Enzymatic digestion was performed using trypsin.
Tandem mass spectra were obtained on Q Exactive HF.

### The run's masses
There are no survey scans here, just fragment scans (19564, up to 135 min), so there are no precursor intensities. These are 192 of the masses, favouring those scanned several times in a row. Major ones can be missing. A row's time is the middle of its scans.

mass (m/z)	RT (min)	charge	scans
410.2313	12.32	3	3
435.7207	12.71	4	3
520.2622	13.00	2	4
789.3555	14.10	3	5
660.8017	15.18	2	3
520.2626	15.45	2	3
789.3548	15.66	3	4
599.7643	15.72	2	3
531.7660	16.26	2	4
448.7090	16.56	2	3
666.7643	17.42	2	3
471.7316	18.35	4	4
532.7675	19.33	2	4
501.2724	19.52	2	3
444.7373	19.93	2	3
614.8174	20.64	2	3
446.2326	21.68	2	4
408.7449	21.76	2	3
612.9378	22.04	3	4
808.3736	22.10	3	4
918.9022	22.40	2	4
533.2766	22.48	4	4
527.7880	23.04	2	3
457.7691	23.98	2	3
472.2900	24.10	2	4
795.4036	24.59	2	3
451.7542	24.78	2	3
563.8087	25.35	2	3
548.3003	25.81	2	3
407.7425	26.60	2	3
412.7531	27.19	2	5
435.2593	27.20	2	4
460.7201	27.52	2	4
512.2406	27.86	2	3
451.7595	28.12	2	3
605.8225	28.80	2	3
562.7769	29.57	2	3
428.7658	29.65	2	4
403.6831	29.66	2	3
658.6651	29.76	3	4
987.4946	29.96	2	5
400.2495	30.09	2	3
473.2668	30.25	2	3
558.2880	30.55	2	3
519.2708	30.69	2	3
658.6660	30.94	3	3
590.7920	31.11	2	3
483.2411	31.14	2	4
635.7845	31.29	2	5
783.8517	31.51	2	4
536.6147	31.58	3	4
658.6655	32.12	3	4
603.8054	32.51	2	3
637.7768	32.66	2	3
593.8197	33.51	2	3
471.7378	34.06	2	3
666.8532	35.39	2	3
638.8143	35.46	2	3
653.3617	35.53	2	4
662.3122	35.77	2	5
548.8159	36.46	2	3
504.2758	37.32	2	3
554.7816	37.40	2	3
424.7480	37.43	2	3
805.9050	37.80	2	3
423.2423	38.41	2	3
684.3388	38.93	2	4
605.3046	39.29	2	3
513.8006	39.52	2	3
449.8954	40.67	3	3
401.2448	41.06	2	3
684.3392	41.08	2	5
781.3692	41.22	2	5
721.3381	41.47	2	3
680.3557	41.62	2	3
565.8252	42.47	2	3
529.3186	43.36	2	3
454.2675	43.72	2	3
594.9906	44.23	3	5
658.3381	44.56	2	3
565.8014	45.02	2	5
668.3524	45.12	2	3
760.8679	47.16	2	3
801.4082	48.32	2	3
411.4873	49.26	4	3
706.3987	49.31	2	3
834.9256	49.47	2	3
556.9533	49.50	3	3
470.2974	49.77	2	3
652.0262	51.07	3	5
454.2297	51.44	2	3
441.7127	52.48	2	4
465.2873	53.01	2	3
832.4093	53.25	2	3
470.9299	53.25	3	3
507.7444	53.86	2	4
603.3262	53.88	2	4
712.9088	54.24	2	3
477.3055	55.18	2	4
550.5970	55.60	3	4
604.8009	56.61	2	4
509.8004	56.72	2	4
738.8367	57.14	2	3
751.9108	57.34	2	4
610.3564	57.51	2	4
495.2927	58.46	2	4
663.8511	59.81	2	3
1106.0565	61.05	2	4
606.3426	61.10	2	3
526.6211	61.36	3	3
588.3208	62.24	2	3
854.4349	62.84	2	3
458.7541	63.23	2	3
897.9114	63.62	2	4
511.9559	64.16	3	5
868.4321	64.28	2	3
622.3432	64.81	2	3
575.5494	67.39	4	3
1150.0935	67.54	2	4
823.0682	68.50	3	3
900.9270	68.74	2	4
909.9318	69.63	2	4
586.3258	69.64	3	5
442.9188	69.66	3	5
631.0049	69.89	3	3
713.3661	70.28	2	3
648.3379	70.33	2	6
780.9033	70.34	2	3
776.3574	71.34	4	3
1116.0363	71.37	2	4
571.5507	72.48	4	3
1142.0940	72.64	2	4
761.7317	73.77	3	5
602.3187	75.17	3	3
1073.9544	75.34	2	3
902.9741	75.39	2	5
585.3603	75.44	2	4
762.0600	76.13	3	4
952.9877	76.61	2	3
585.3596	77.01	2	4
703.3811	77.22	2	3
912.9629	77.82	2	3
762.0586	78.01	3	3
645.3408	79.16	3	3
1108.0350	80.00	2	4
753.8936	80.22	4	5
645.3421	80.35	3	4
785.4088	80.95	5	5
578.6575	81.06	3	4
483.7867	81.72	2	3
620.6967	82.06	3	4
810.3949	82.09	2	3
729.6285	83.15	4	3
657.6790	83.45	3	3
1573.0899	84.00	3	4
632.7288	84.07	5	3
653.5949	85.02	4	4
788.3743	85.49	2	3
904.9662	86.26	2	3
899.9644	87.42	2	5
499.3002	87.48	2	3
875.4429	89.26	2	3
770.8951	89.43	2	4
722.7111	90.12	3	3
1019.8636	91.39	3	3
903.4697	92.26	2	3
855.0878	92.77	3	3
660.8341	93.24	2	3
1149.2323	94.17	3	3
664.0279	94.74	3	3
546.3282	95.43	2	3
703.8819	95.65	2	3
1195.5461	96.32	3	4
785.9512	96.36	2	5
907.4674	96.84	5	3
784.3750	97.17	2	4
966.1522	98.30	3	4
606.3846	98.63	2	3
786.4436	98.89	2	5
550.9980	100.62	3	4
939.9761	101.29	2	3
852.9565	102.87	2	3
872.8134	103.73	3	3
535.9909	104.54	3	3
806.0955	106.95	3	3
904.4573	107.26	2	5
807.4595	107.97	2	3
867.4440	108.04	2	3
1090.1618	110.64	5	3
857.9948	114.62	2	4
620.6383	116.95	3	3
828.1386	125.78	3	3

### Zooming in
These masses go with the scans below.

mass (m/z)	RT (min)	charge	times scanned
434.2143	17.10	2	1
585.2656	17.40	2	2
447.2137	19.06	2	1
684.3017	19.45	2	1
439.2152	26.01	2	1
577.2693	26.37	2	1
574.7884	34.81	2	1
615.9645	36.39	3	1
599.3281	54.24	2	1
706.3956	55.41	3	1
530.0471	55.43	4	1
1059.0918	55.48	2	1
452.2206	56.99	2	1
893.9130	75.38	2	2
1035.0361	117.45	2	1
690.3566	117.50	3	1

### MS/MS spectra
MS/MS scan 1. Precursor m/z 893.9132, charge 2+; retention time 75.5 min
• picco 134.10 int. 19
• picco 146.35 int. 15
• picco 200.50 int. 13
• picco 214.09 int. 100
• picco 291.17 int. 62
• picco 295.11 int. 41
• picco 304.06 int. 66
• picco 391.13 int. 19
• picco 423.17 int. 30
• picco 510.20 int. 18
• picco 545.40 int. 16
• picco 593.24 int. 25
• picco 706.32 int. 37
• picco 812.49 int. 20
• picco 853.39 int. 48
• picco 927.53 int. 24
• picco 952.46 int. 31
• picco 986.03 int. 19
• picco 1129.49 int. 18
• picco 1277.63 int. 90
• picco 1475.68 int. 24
Peptide: FM[Oxidation]QSPVEVFIDDESK
Match confidence: high, 99%
Assigned peaks: 295.11 b2, 423.17 b3, 510.20 b4, 593.24 y5, 706.32 b6, 853.39 y7, 952.46 y8, 1277.63 y11, 1475.68 y13-NH3

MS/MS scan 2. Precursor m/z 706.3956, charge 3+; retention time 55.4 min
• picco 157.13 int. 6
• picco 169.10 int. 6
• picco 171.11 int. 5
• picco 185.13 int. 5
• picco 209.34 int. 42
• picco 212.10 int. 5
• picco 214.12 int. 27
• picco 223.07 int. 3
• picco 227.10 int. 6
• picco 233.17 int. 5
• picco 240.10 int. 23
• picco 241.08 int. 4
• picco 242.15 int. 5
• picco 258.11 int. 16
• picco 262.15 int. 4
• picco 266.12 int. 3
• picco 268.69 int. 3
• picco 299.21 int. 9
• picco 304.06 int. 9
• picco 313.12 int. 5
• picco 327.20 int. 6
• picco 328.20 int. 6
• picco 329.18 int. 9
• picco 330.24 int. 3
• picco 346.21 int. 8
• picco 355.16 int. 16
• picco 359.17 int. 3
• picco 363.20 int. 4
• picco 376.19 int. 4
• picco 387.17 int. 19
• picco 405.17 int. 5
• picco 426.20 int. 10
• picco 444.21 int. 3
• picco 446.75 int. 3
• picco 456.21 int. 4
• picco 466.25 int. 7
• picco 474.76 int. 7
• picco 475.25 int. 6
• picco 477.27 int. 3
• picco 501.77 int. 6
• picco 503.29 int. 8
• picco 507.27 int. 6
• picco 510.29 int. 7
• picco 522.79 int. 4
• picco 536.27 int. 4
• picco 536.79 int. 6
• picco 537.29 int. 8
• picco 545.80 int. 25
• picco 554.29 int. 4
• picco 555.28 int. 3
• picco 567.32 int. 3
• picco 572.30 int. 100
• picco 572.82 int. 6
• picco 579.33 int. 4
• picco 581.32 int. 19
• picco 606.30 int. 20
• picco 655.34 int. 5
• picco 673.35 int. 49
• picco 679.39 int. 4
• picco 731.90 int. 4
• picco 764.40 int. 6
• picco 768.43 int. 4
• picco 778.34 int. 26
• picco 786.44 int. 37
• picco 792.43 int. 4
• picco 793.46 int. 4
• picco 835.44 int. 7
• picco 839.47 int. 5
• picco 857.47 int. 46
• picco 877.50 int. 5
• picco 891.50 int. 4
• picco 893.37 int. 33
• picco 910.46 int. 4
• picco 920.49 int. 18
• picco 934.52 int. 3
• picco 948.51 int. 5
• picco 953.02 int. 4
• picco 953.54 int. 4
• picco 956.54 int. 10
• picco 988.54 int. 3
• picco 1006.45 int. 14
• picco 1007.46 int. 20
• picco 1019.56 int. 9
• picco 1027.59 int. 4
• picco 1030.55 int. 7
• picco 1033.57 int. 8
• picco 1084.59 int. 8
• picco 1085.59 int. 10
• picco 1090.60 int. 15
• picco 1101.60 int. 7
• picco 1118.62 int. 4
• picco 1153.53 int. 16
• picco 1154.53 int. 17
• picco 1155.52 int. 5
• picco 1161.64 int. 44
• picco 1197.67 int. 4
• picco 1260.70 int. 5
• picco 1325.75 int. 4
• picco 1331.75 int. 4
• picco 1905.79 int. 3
Peptide: AAALQTVHQLGAVALTPEQAK
Match confidence: high, 99%
Assigned peaks: 157.13 AL-CO internal, 171.11 LG internal, 185.13 AL internal, 214.12 b3, 227.10 PE internal, 242.15 LQ internal, 266.12 HQ internal, 299.21 a4, 327.20 b4, 328.20 y3-H2O, 329.18 y3-NH3, 346.21 y3, 355.16 PEQ internal, 426.20 PEQA internal, 456.21 TPEQ internal, 475.25 y4, 536.79 b11-H2O²⁺, 537.29 b11-NH3²⁺, 545.80 b11²⁺, 554.29 y5-H2O, 555.28 y5-NH3, 572.30 y5, 572.82 b12-NH3²⁺, 581.32 b12²⁺, 655.34 y6-H2O, 673.35 y6, 731.90 y14²⁺, 768.43 y7-H2O, 786.44 y7, 792.43 b8, 839.47 y8-H2O, 857.47 y8, 920.49 b9, 956.54 y9, 1027.59 y10, 1033.57 b10, 1084.59 y11, 1085.59 y11 isotope, 1090.60 b11, 1161.64 b12, 1197.67 y12, 1260.70 b13, 1325.75 y13, 1331.75 b14
Likely also present: EQFLDGDGWTSR, 2+, precursor 705.82. Ions: 258.11 b2, 262.15 y2, 363.20 y3, 405.17 b3, 606.30 y5, 893.37 y8, 1006.45 y9, 1153.53 y10

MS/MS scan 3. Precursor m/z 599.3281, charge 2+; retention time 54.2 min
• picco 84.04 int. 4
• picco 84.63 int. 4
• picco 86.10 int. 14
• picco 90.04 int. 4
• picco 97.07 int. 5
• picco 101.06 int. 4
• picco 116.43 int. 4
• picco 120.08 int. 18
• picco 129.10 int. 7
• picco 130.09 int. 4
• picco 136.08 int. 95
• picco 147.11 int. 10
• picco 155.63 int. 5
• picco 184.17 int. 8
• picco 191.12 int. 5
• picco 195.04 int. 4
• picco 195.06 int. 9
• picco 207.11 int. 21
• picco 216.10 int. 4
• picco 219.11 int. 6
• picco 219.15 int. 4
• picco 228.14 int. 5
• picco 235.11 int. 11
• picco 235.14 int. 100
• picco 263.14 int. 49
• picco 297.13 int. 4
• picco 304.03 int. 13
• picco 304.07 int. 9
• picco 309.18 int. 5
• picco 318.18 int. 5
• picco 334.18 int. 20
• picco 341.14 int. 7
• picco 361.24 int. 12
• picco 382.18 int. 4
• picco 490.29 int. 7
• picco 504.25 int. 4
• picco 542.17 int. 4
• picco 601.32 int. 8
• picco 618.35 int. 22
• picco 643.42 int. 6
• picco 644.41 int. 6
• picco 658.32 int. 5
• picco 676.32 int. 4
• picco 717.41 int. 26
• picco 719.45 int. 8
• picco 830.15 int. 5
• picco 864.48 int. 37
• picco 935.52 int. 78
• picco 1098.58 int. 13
Peptide: VYAFVQETLK
Match confidence: high, 99%
Assigned peaks: 84.04 imm. E-H2O, 86.10 imm. L/I, 120.08 imm. F, 129.10 y1-H2O, 130.09 y1-NH3, 136.08 imm. Y, 147.11 y1, 191.12 AF-CO internal, 207.11 YA-CO internal, 219.11 AF internal, 228.14 VQ internal, 235.11 YA internal, 235.14 a2, 263.14 b2, 318.18 AFV internal, 334.18 b3, 361.24 y3, 382.18 YAF internal, 490.29 y4, 504.25 FVQE internal, 601.32 y5-NH3, 618.35 y5, 717.41 y6, 864.48 y7, 935.52 y8, 1098.58 y9

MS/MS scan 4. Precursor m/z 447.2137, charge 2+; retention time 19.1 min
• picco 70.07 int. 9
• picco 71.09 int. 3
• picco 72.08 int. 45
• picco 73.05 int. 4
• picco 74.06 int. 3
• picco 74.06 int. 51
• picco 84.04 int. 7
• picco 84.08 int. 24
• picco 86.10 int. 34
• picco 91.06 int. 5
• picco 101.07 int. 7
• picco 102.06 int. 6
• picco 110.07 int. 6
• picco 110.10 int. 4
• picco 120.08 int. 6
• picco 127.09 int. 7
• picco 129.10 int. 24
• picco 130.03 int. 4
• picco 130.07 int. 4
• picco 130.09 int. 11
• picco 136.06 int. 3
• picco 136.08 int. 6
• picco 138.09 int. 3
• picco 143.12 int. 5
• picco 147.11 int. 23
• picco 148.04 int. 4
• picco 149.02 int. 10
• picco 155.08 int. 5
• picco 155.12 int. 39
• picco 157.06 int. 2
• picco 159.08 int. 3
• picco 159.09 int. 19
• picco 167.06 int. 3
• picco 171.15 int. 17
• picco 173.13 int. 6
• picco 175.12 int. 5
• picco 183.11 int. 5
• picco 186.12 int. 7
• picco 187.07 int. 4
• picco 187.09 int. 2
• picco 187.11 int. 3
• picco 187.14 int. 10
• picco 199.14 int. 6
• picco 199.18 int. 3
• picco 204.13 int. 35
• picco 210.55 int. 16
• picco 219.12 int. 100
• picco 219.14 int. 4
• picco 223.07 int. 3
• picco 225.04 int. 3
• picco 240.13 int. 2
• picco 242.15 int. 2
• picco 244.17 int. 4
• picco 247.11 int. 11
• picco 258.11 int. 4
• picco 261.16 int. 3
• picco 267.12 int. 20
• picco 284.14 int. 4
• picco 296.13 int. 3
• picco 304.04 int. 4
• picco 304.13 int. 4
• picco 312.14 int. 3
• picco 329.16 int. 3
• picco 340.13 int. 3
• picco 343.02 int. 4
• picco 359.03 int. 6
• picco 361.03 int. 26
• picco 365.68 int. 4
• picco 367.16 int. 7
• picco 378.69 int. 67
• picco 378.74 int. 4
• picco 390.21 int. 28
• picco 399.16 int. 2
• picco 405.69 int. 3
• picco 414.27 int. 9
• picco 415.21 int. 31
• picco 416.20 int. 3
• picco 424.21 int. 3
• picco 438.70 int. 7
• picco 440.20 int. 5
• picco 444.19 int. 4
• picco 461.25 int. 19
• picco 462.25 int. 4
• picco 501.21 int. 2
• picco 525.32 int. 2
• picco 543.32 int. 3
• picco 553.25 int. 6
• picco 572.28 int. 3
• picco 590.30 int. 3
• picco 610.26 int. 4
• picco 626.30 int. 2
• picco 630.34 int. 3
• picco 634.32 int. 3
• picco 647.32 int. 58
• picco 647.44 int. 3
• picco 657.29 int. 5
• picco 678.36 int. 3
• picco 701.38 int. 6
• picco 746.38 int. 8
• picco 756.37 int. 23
Peptide: M[Oxidation]VGEAWGK
Match confidence: high, 99%
Assigned peaks: 72.08 imm. V, 84.04 imm. E-H2O, 84.08 imm. K-NH3, 102.06 imm. E, 129.10 y1-H2O, 130.09 y1-NH3, 147.11 y1, 159.09 imm. W, 183.11 b2-CH4SO, 186.12 y2-H2O, 187.11 y2-NH3, 204.13 y2, 219.12 a2, 240.13 b3-CH4SO, 247.11 b2, 258.11 GEA internal, 304.13 b3, 390.21 y3, 415.21 prec-CH4SO²⁺, 438.70 prec-NH3²⁺, 444.19 GEAW internal, 461.25 y4, 572.28 y5-H2O, 590.30 y5, 626.30 b6-CH4SO, 647.32 y6, 746.38 y7

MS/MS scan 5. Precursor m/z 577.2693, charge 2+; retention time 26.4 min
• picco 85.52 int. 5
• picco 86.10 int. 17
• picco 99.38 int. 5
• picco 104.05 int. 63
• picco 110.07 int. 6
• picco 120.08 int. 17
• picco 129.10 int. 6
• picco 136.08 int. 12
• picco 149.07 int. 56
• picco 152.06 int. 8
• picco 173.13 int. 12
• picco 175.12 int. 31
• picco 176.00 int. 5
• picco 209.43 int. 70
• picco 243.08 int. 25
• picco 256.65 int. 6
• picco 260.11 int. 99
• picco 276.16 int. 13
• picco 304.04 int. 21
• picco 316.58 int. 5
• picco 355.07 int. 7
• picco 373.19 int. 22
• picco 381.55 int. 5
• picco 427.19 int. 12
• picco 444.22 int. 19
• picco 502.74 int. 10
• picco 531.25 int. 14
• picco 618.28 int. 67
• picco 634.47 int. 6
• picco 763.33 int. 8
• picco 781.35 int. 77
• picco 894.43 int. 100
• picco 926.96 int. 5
Peptide: MQLYSSPGDR
Match confidence: high, 99%
Assigned peaks: 86.10 imm. L/I, 104.05 imm. M, 136.08 imm. Y, 175.12 y1, 243.08 b2-NH3, 260.11 b2, 373.19 b3, 427.19 y4-NH3, 444.22 y4, 502.74 y9-H2O²⁺, 531.25 y5, 618.28 y6, 763.33 y7-H2O, 781.35 y7, 894.43 y8

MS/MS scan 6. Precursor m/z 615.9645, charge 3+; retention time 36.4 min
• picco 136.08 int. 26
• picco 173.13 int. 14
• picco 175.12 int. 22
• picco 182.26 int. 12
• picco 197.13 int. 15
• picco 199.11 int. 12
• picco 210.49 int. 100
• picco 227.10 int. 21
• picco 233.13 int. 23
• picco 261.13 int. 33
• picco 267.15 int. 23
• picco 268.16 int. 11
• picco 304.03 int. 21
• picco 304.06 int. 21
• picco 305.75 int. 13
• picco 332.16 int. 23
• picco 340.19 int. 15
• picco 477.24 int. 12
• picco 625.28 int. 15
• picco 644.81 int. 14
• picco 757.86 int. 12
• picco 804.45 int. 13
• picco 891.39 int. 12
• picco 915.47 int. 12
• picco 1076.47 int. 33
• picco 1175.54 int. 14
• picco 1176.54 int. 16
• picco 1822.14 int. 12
Peptide: M[Oxidation]LAPEIVGQEHYDTAR
Match confidence: high, 99%
Assigned peaks: 136.08 imm. Y, 175.12 y1, 197.13 b2-CH4SO, 233.13 a2, 261.13 b2, 268.16 b3-CH4SO, 332.16 b3, 340.19 PEI internal, 644.81 y11²⁺, 757.86 y13²⁺, 891.39 y7, 1076.47 y9, 1175.54 y10, 1176.54 y10 isotope

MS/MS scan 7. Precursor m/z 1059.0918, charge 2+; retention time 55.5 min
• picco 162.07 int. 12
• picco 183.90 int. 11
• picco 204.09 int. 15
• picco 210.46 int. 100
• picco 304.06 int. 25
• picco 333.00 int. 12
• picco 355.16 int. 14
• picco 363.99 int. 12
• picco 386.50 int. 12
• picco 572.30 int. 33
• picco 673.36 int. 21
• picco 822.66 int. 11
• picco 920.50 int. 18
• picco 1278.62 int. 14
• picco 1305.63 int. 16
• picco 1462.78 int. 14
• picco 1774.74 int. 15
The same neutral mass as scan 2, at another charge and at about the same time. Shared peaks include scan 2's b9, y5 and y6.
Peptide: AAALQTVHQLGAVALTPEQAK
Match confidence: low, 60%
Assigned peaks: 355.16 PEQ internal, 572.30 y5, 673.36 y6, 920.50 b9, 1462.78 y14

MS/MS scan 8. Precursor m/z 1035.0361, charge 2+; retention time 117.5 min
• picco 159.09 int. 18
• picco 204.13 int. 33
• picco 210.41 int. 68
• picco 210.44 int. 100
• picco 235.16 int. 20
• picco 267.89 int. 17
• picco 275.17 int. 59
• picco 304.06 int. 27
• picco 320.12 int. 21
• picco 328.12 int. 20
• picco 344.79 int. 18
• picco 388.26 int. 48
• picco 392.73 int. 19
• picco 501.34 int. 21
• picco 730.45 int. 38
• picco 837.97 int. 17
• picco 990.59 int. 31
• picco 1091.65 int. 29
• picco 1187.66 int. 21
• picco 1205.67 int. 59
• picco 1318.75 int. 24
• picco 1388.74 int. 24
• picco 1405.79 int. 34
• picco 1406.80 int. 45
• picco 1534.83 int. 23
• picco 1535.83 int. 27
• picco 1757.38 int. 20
Peptide: GDFSQESINTFLTQLLAGK
Match confidence: high, 99%
Assigned peaks: 204.13 y2, 275.17 y3, 320.12 b3, 388.26 y4, 501.34 y5, 730.45 y7, 990.59 y9, 1091.65 y10, 1187.66 y11-H2O, 1205.67 y11, 1318.75 y12, 1405.79 y13, 1406.80 y13 isotope, 1534.83 y14, 1535.83 y14 isotope

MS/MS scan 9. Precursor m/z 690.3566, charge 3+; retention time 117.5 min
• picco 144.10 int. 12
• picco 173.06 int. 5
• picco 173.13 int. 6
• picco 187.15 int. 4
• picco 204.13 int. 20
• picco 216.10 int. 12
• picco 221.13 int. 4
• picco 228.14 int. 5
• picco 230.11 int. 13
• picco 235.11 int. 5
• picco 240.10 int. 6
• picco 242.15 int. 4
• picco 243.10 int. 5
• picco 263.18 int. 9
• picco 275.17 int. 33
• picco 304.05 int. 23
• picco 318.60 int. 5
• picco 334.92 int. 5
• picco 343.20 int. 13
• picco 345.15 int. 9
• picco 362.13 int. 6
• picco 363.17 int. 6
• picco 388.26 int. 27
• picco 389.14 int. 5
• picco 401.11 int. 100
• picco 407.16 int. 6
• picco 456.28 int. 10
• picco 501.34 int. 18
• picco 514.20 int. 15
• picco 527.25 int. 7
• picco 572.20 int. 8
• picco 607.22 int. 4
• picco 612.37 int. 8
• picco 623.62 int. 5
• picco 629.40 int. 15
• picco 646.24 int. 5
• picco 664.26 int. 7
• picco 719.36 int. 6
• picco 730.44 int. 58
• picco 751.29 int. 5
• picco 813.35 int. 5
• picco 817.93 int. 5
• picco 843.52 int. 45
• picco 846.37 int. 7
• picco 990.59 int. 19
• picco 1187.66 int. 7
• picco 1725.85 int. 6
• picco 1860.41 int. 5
Same neutral mass as scan 8, at another charge and at about the same time. Recurring here: that scan's y2, y3, y4, y5, y7 and y9.
Peptide: GDFSQESINTFLTQLLAGK
Match confidence: high, 99%
Assigned peaks: 173.06 b2, 204.13 y2, 216.10 SQ internal, 230.11 TQ internal, 235.11 FS internal, 242.15 QL internal, 275.17 y3, 343.20 LTQ internal, 363.17 FSQ internal, 388.26 y4, 389.14 b4-H2O, 407.16 b4, 456.28 LTQL internal, 501.34 y5, 612.37 y6-NH3, 629.40 y6, 646.24 b6-H2O, 664.26 b6, 730.44 y7, 751.29 b7, 843.52 y8, 846.37 b8-H2O, 990.59 y9

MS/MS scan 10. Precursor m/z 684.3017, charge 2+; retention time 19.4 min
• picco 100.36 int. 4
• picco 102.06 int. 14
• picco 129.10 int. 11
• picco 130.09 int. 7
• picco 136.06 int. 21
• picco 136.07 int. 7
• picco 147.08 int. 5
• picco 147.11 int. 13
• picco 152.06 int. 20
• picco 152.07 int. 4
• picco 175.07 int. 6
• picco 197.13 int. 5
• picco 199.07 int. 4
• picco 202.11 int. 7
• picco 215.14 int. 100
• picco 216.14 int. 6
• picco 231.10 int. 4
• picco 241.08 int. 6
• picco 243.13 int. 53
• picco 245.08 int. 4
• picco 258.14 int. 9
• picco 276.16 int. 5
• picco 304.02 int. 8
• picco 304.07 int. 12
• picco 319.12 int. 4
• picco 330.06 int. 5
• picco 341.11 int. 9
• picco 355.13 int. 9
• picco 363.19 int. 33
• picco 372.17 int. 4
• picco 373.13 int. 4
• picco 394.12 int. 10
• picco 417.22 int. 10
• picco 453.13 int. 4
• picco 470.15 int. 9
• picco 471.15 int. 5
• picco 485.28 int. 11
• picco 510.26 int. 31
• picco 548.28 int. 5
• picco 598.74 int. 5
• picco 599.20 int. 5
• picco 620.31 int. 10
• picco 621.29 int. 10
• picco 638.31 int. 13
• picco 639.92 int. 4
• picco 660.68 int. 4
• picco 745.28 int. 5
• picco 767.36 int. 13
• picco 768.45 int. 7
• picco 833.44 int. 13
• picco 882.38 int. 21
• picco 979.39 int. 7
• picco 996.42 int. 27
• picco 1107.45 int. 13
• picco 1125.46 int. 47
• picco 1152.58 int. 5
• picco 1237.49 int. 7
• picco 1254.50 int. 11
Peptide: LEENDEQFSEK
Match confidence: high, 99%
Assigned peaks: 102.06 imm. E, 129.10 y1-H2O, 130.09 y1-NH3, 147.11 y1, 215.14 a2, 216.14 a2 isotope, 243.13 b2, 245.08 DE internal, 258.14 y2-H2O, 276.16 y2, 355.13 EEN-H2O internal, 363.19 y3, 372.17 b3, 373.13 EEN internal, 510.26 y4, 620.31 y5-H2O, 621.29 y5-NH3, 638.31 y5, 767.36 y6, 882.38 y7, 979.39 y8-NH3, 996.42 y8, 1107.45 y9-H2O, 1125.46 y9, 1237.49 y10-NH3, 1254.50 y10

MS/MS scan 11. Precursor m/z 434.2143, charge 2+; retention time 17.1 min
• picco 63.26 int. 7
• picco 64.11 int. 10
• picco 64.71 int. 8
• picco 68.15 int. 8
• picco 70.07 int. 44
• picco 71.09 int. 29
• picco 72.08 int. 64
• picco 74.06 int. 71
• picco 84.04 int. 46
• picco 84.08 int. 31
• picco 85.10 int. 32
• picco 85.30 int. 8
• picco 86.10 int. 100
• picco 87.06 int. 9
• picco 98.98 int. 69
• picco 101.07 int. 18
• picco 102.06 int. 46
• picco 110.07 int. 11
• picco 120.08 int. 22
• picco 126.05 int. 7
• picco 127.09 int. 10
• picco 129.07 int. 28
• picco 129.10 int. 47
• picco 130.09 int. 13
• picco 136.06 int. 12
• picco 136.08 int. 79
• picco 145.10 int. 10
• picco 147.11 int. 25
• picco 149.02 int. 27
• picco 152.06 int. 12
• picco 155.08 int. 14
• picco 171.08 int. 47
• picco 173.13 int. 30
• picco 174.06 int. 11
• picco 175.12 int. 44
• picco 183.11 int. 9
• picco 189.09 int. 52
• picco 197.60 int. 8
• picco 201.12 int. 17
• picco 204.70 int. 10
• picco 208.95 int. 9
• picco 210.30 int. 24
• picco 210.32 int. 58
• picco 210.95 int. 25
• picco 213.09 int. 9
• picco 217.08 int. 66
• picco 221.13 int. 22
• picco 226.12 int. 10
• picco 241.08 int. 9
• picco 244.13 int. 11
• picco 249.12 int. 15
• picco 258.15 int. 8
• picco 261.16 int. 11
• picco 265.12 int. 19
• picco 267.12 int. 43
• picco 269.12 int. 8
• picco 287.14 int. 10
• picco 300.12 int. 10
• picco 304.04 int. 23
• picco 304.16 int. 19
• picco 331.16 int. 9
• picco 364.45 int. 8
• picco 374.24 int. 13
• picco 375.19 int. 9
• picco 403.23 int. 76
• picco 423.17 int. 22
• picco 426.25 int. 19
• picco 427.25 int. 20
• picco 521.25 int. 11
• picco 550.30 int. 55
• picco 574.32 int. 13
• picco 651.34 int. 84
Peptide: TDTFVER
Match confidence: fairly high, 95%
Assigned peaks: 72.08 imm. V, 74.06 a1, 84.04 imm. E-H2O, 102.06 imm. E, 120.08 imm. F, 175.12 y1, 189.09 a2, 217.08 b2, 287.14 y2-NH3, 300.12 b3-H2O, 304.16 y2, 403.23 y3, 550.30 y4, 651.34 y5

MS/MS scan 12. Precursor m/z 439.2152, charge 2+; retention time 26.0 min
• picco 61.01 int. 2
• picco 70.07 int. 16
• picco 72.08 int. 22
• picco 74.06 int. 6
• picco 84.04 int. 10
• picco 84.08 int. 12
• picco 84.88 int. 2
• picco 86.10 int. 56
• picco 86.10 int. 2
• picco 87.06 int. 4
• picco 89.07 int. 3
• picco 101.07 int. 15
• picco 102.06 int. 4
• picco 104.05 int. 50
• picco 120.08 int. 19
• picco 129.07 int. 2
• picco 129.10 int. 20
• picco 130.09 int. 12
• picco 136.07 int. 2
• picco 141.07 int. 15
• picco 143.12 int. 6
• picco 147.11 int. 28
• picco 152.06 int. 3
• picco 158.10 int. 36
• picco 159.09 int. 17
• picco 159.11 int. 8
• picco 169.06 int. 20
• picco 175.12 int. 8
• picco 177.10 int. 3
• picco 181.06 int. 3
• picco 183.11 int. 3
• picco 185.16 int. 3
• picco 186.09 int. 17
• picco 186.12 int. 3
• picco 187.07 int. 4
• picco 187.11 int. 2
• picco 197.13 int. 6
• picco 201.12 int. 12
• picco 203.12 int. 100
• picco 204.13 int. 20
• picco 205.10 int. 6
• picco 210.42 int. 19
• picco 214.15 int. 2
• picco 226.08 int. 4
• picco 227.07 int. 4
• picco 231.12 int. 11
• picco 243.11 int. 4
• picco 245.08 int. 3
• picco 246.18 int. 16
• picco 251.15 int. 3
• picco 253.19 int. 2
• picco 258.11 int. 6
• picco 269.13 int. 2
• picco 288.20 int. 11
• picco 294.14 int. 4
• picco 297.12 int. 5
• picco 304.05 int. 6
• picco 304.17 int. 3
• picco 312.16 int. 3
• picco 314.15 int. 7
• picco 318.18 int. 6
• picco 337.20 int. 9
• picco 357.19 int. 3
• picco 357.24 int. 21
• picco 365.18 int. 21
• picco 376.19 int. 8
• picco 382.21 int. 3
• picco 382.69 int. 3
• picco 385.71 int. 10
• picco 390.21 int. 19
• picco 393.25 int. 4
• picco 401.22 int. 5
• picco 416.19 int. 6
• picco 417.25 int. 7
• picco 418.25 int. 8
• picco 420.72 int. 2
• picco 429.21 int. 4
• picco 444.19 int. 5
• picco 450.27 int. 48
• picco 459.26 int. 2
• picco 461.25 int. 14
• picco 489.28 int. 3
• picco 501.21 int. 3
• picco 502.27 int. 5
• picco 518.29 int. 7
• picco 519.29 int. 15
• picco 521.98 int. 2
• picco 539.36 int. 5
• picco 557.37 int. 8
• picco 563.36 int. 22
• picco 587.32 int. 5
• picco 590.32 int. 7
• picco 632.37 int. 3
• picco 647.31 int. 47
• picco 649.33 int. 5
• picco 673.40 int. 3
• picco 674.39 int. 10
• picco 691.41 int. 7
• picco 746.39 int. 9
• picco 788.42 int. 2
Relative to scan 4, this peptide measures about 16.00 Da lighter. Recurring here: that scan's y1, y2, y3, y4, y6 and y7. Moved by the same mass: that scan's b2 to 231.12.
Peptide: MVGEAWGK
Match confidence: high, 99%
Assigned peaks: 72.08 imm. V, 84.04 imm. E-H2O, 84.08 imm. K-NH3, 102.06 imm. E, 104.05 imm. M, 129.10 y1-H2O, 130.09 y1-NH3, 147.11 y1, 159.09 imm. W, 186.12 y2-H2O, 187.11 y2-NH3, 203.12 a2, 204.13 y2, 231.12 b2, 258.11 GEA internal, 365.18 y7-NH3²⁺, 390.21 y3, 444.19 GEAW internal, 461.25 y4, 647.31 y6, 746.39 y7

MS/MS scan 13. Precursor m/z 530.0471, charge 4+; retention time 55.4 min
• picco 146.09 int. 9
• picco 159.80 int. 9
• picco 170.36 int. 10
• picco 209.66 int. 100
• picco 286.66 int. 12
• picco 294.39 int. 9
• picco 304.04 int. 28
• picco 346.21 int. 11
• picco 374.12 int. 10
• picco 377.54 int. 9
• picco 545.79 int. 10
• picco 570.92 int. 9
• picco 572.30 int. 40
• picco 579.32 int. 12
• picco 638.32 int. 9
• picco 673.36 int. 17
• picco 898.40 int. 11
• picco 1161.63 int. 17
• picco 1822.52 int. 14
Same neutral mass as scan 2, at another charge and at about the same time. Shared peaks include scan 2's b12, y3, y5 and y6.
Peptide: AAALQTVHQLGAVALTPEQAK
Match confidence: low, 60%
Assigned peaks: 286.66 y5²⁺, 346.21 y3, 572.30 y5, 673.36 y6, 1161.63 b12

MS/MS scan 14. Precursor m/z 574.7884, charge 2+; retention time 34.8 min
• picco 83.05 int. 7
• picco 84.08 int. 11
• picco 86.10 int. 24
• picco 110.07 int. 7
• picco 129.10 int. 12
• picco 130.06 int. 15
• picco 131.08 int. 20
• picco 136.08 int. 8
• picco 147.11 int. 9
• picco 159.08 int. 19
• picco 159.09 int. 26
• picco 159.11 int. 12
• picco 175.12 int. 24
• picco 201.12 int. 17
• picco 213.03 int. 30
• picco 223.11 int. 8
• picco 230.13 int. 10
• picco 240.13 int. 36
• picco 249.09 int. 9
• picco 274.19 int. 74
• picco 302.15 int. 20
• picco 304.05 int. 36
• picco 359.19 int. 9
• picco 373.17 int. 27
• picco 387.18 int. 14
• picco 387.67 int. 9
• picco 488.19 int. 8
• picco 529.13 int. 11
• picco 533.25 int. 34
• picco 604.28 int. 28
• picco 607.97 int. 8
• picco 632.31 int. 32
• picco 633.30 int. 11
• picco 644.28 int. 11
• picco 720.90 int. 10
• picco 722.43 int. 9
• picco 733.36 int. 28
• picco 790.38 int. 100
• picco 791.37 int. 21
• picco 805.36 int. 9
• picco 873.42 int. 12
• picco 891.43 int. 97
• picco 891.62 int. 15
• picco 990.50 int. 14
Peptide: ASVTGTGWDVR
Match confidence: high, 99%
Assigned peaks: 131.08 a2, 159.08 b2, 159.09 imm. W, 175.12 y1, 201.12 VT internal, 240.13 b3-H2O, 274.19 y2, 359.19 b4, 387.18 y7-NH3²⁺, 632.31 y5, 733.36 y6, 790.38 y7, 873.42 y8-H2O, 891.43 y8, 990.50 y9

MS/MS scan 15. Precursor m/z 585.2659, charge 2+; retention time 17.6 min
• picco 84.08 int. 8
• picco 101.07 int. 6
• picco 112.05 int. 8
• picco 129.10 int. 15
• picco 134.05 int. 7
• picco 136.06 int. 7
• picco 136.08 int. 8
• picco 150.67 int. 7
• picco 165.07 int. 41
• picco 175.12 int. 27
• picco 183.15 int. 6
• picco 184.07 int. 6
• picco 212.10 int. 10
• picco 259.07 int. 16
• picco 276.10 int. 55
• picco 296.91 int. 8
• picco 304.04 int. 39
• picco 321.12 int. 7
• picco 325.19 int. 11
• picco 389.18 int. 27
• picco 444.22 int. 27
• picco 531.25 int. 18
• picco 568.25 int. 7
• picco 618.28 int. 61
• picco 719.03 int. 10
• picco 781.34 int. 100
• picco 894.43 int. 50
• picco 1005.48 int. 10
Relative to scan 5, this peptide measures about 15.99 Da heavier. The peaks in common include that scan's y1, y4, y5, y6, y7 and y8. Shifted by that mass: that scan's b2 to 276.10, b3 to 389.18.
Peptide: M[Oxidation]QLYSSPGDR
Match confidence: high, 99%
Assigned peaks: 101.07 imm. Q, 136.08 imm. Y, 175.12 y1, 212.10 b2-CH4SO, 259.07 b2-NH3, 276.10 b2, 325.19 b3-CH4SO, 389.18 b3, 444.22 y4, 531.25 y5, 618.28 y6, 781.34 y7, 894.43 y8

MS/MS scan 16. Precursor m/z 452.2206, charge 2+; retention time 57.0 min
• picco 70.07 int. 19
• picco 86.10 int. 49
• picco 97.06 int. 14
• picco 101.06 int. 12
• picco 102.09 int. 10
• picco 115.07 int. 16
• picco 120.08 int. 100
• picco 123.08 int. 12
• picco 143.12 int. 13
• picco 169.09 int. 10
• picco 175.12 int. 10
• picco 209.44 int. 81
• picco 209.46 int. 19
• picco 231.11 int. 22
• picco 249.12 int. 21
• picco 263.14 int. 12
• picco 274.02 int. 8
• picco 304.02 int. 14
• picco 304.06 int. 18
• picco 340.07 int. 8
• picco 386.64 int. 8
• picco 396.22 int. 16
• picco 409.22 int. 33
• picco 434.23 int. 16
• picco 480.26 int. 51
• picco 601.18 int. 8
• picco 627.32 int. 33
Peptide: EFFASFR
Match confidence: high, 98%
Assigned peaks: 120.08 imm. F, 175.12 y1, 249.12 a2, 409.22 y3, 480.26 y4, 627.32 y5

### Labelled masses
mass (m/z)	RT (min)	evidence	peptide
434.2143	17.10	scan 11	TDTFVER
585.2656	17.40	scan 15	M[Oxidation]QLYSSPGDR
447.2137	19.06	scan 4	M[Oxidation]VGEAWGK
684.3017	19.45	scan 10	LEENDEQFSEK
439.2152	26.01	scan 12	MVGEAWGK
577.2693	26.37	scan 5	MQLYSSPGDR
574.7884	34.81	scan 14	ASVTGTGWDVR
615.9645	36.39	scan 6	M[Oxidation]LAPEIVGQEHYDTAR
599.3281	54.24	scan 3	VYAFVQETLK
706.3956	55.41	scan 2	AAALQTVHQLGAVALTPEQAK
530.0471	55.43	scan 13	AAALQTVHQLGAVALTPEQAK (uncertain)
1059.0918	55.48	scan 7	AAALQTVHQLGAVALTPEQAK (uncertain)
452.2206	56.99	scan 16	EFFASFR
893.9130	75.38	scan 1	FM[Oxidation]QSPVEVFIDDESK
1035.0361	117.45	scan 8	GDFSQESINTFLTQLLAGK
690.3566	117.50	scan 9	GDFSQESINTFLTQLLAGK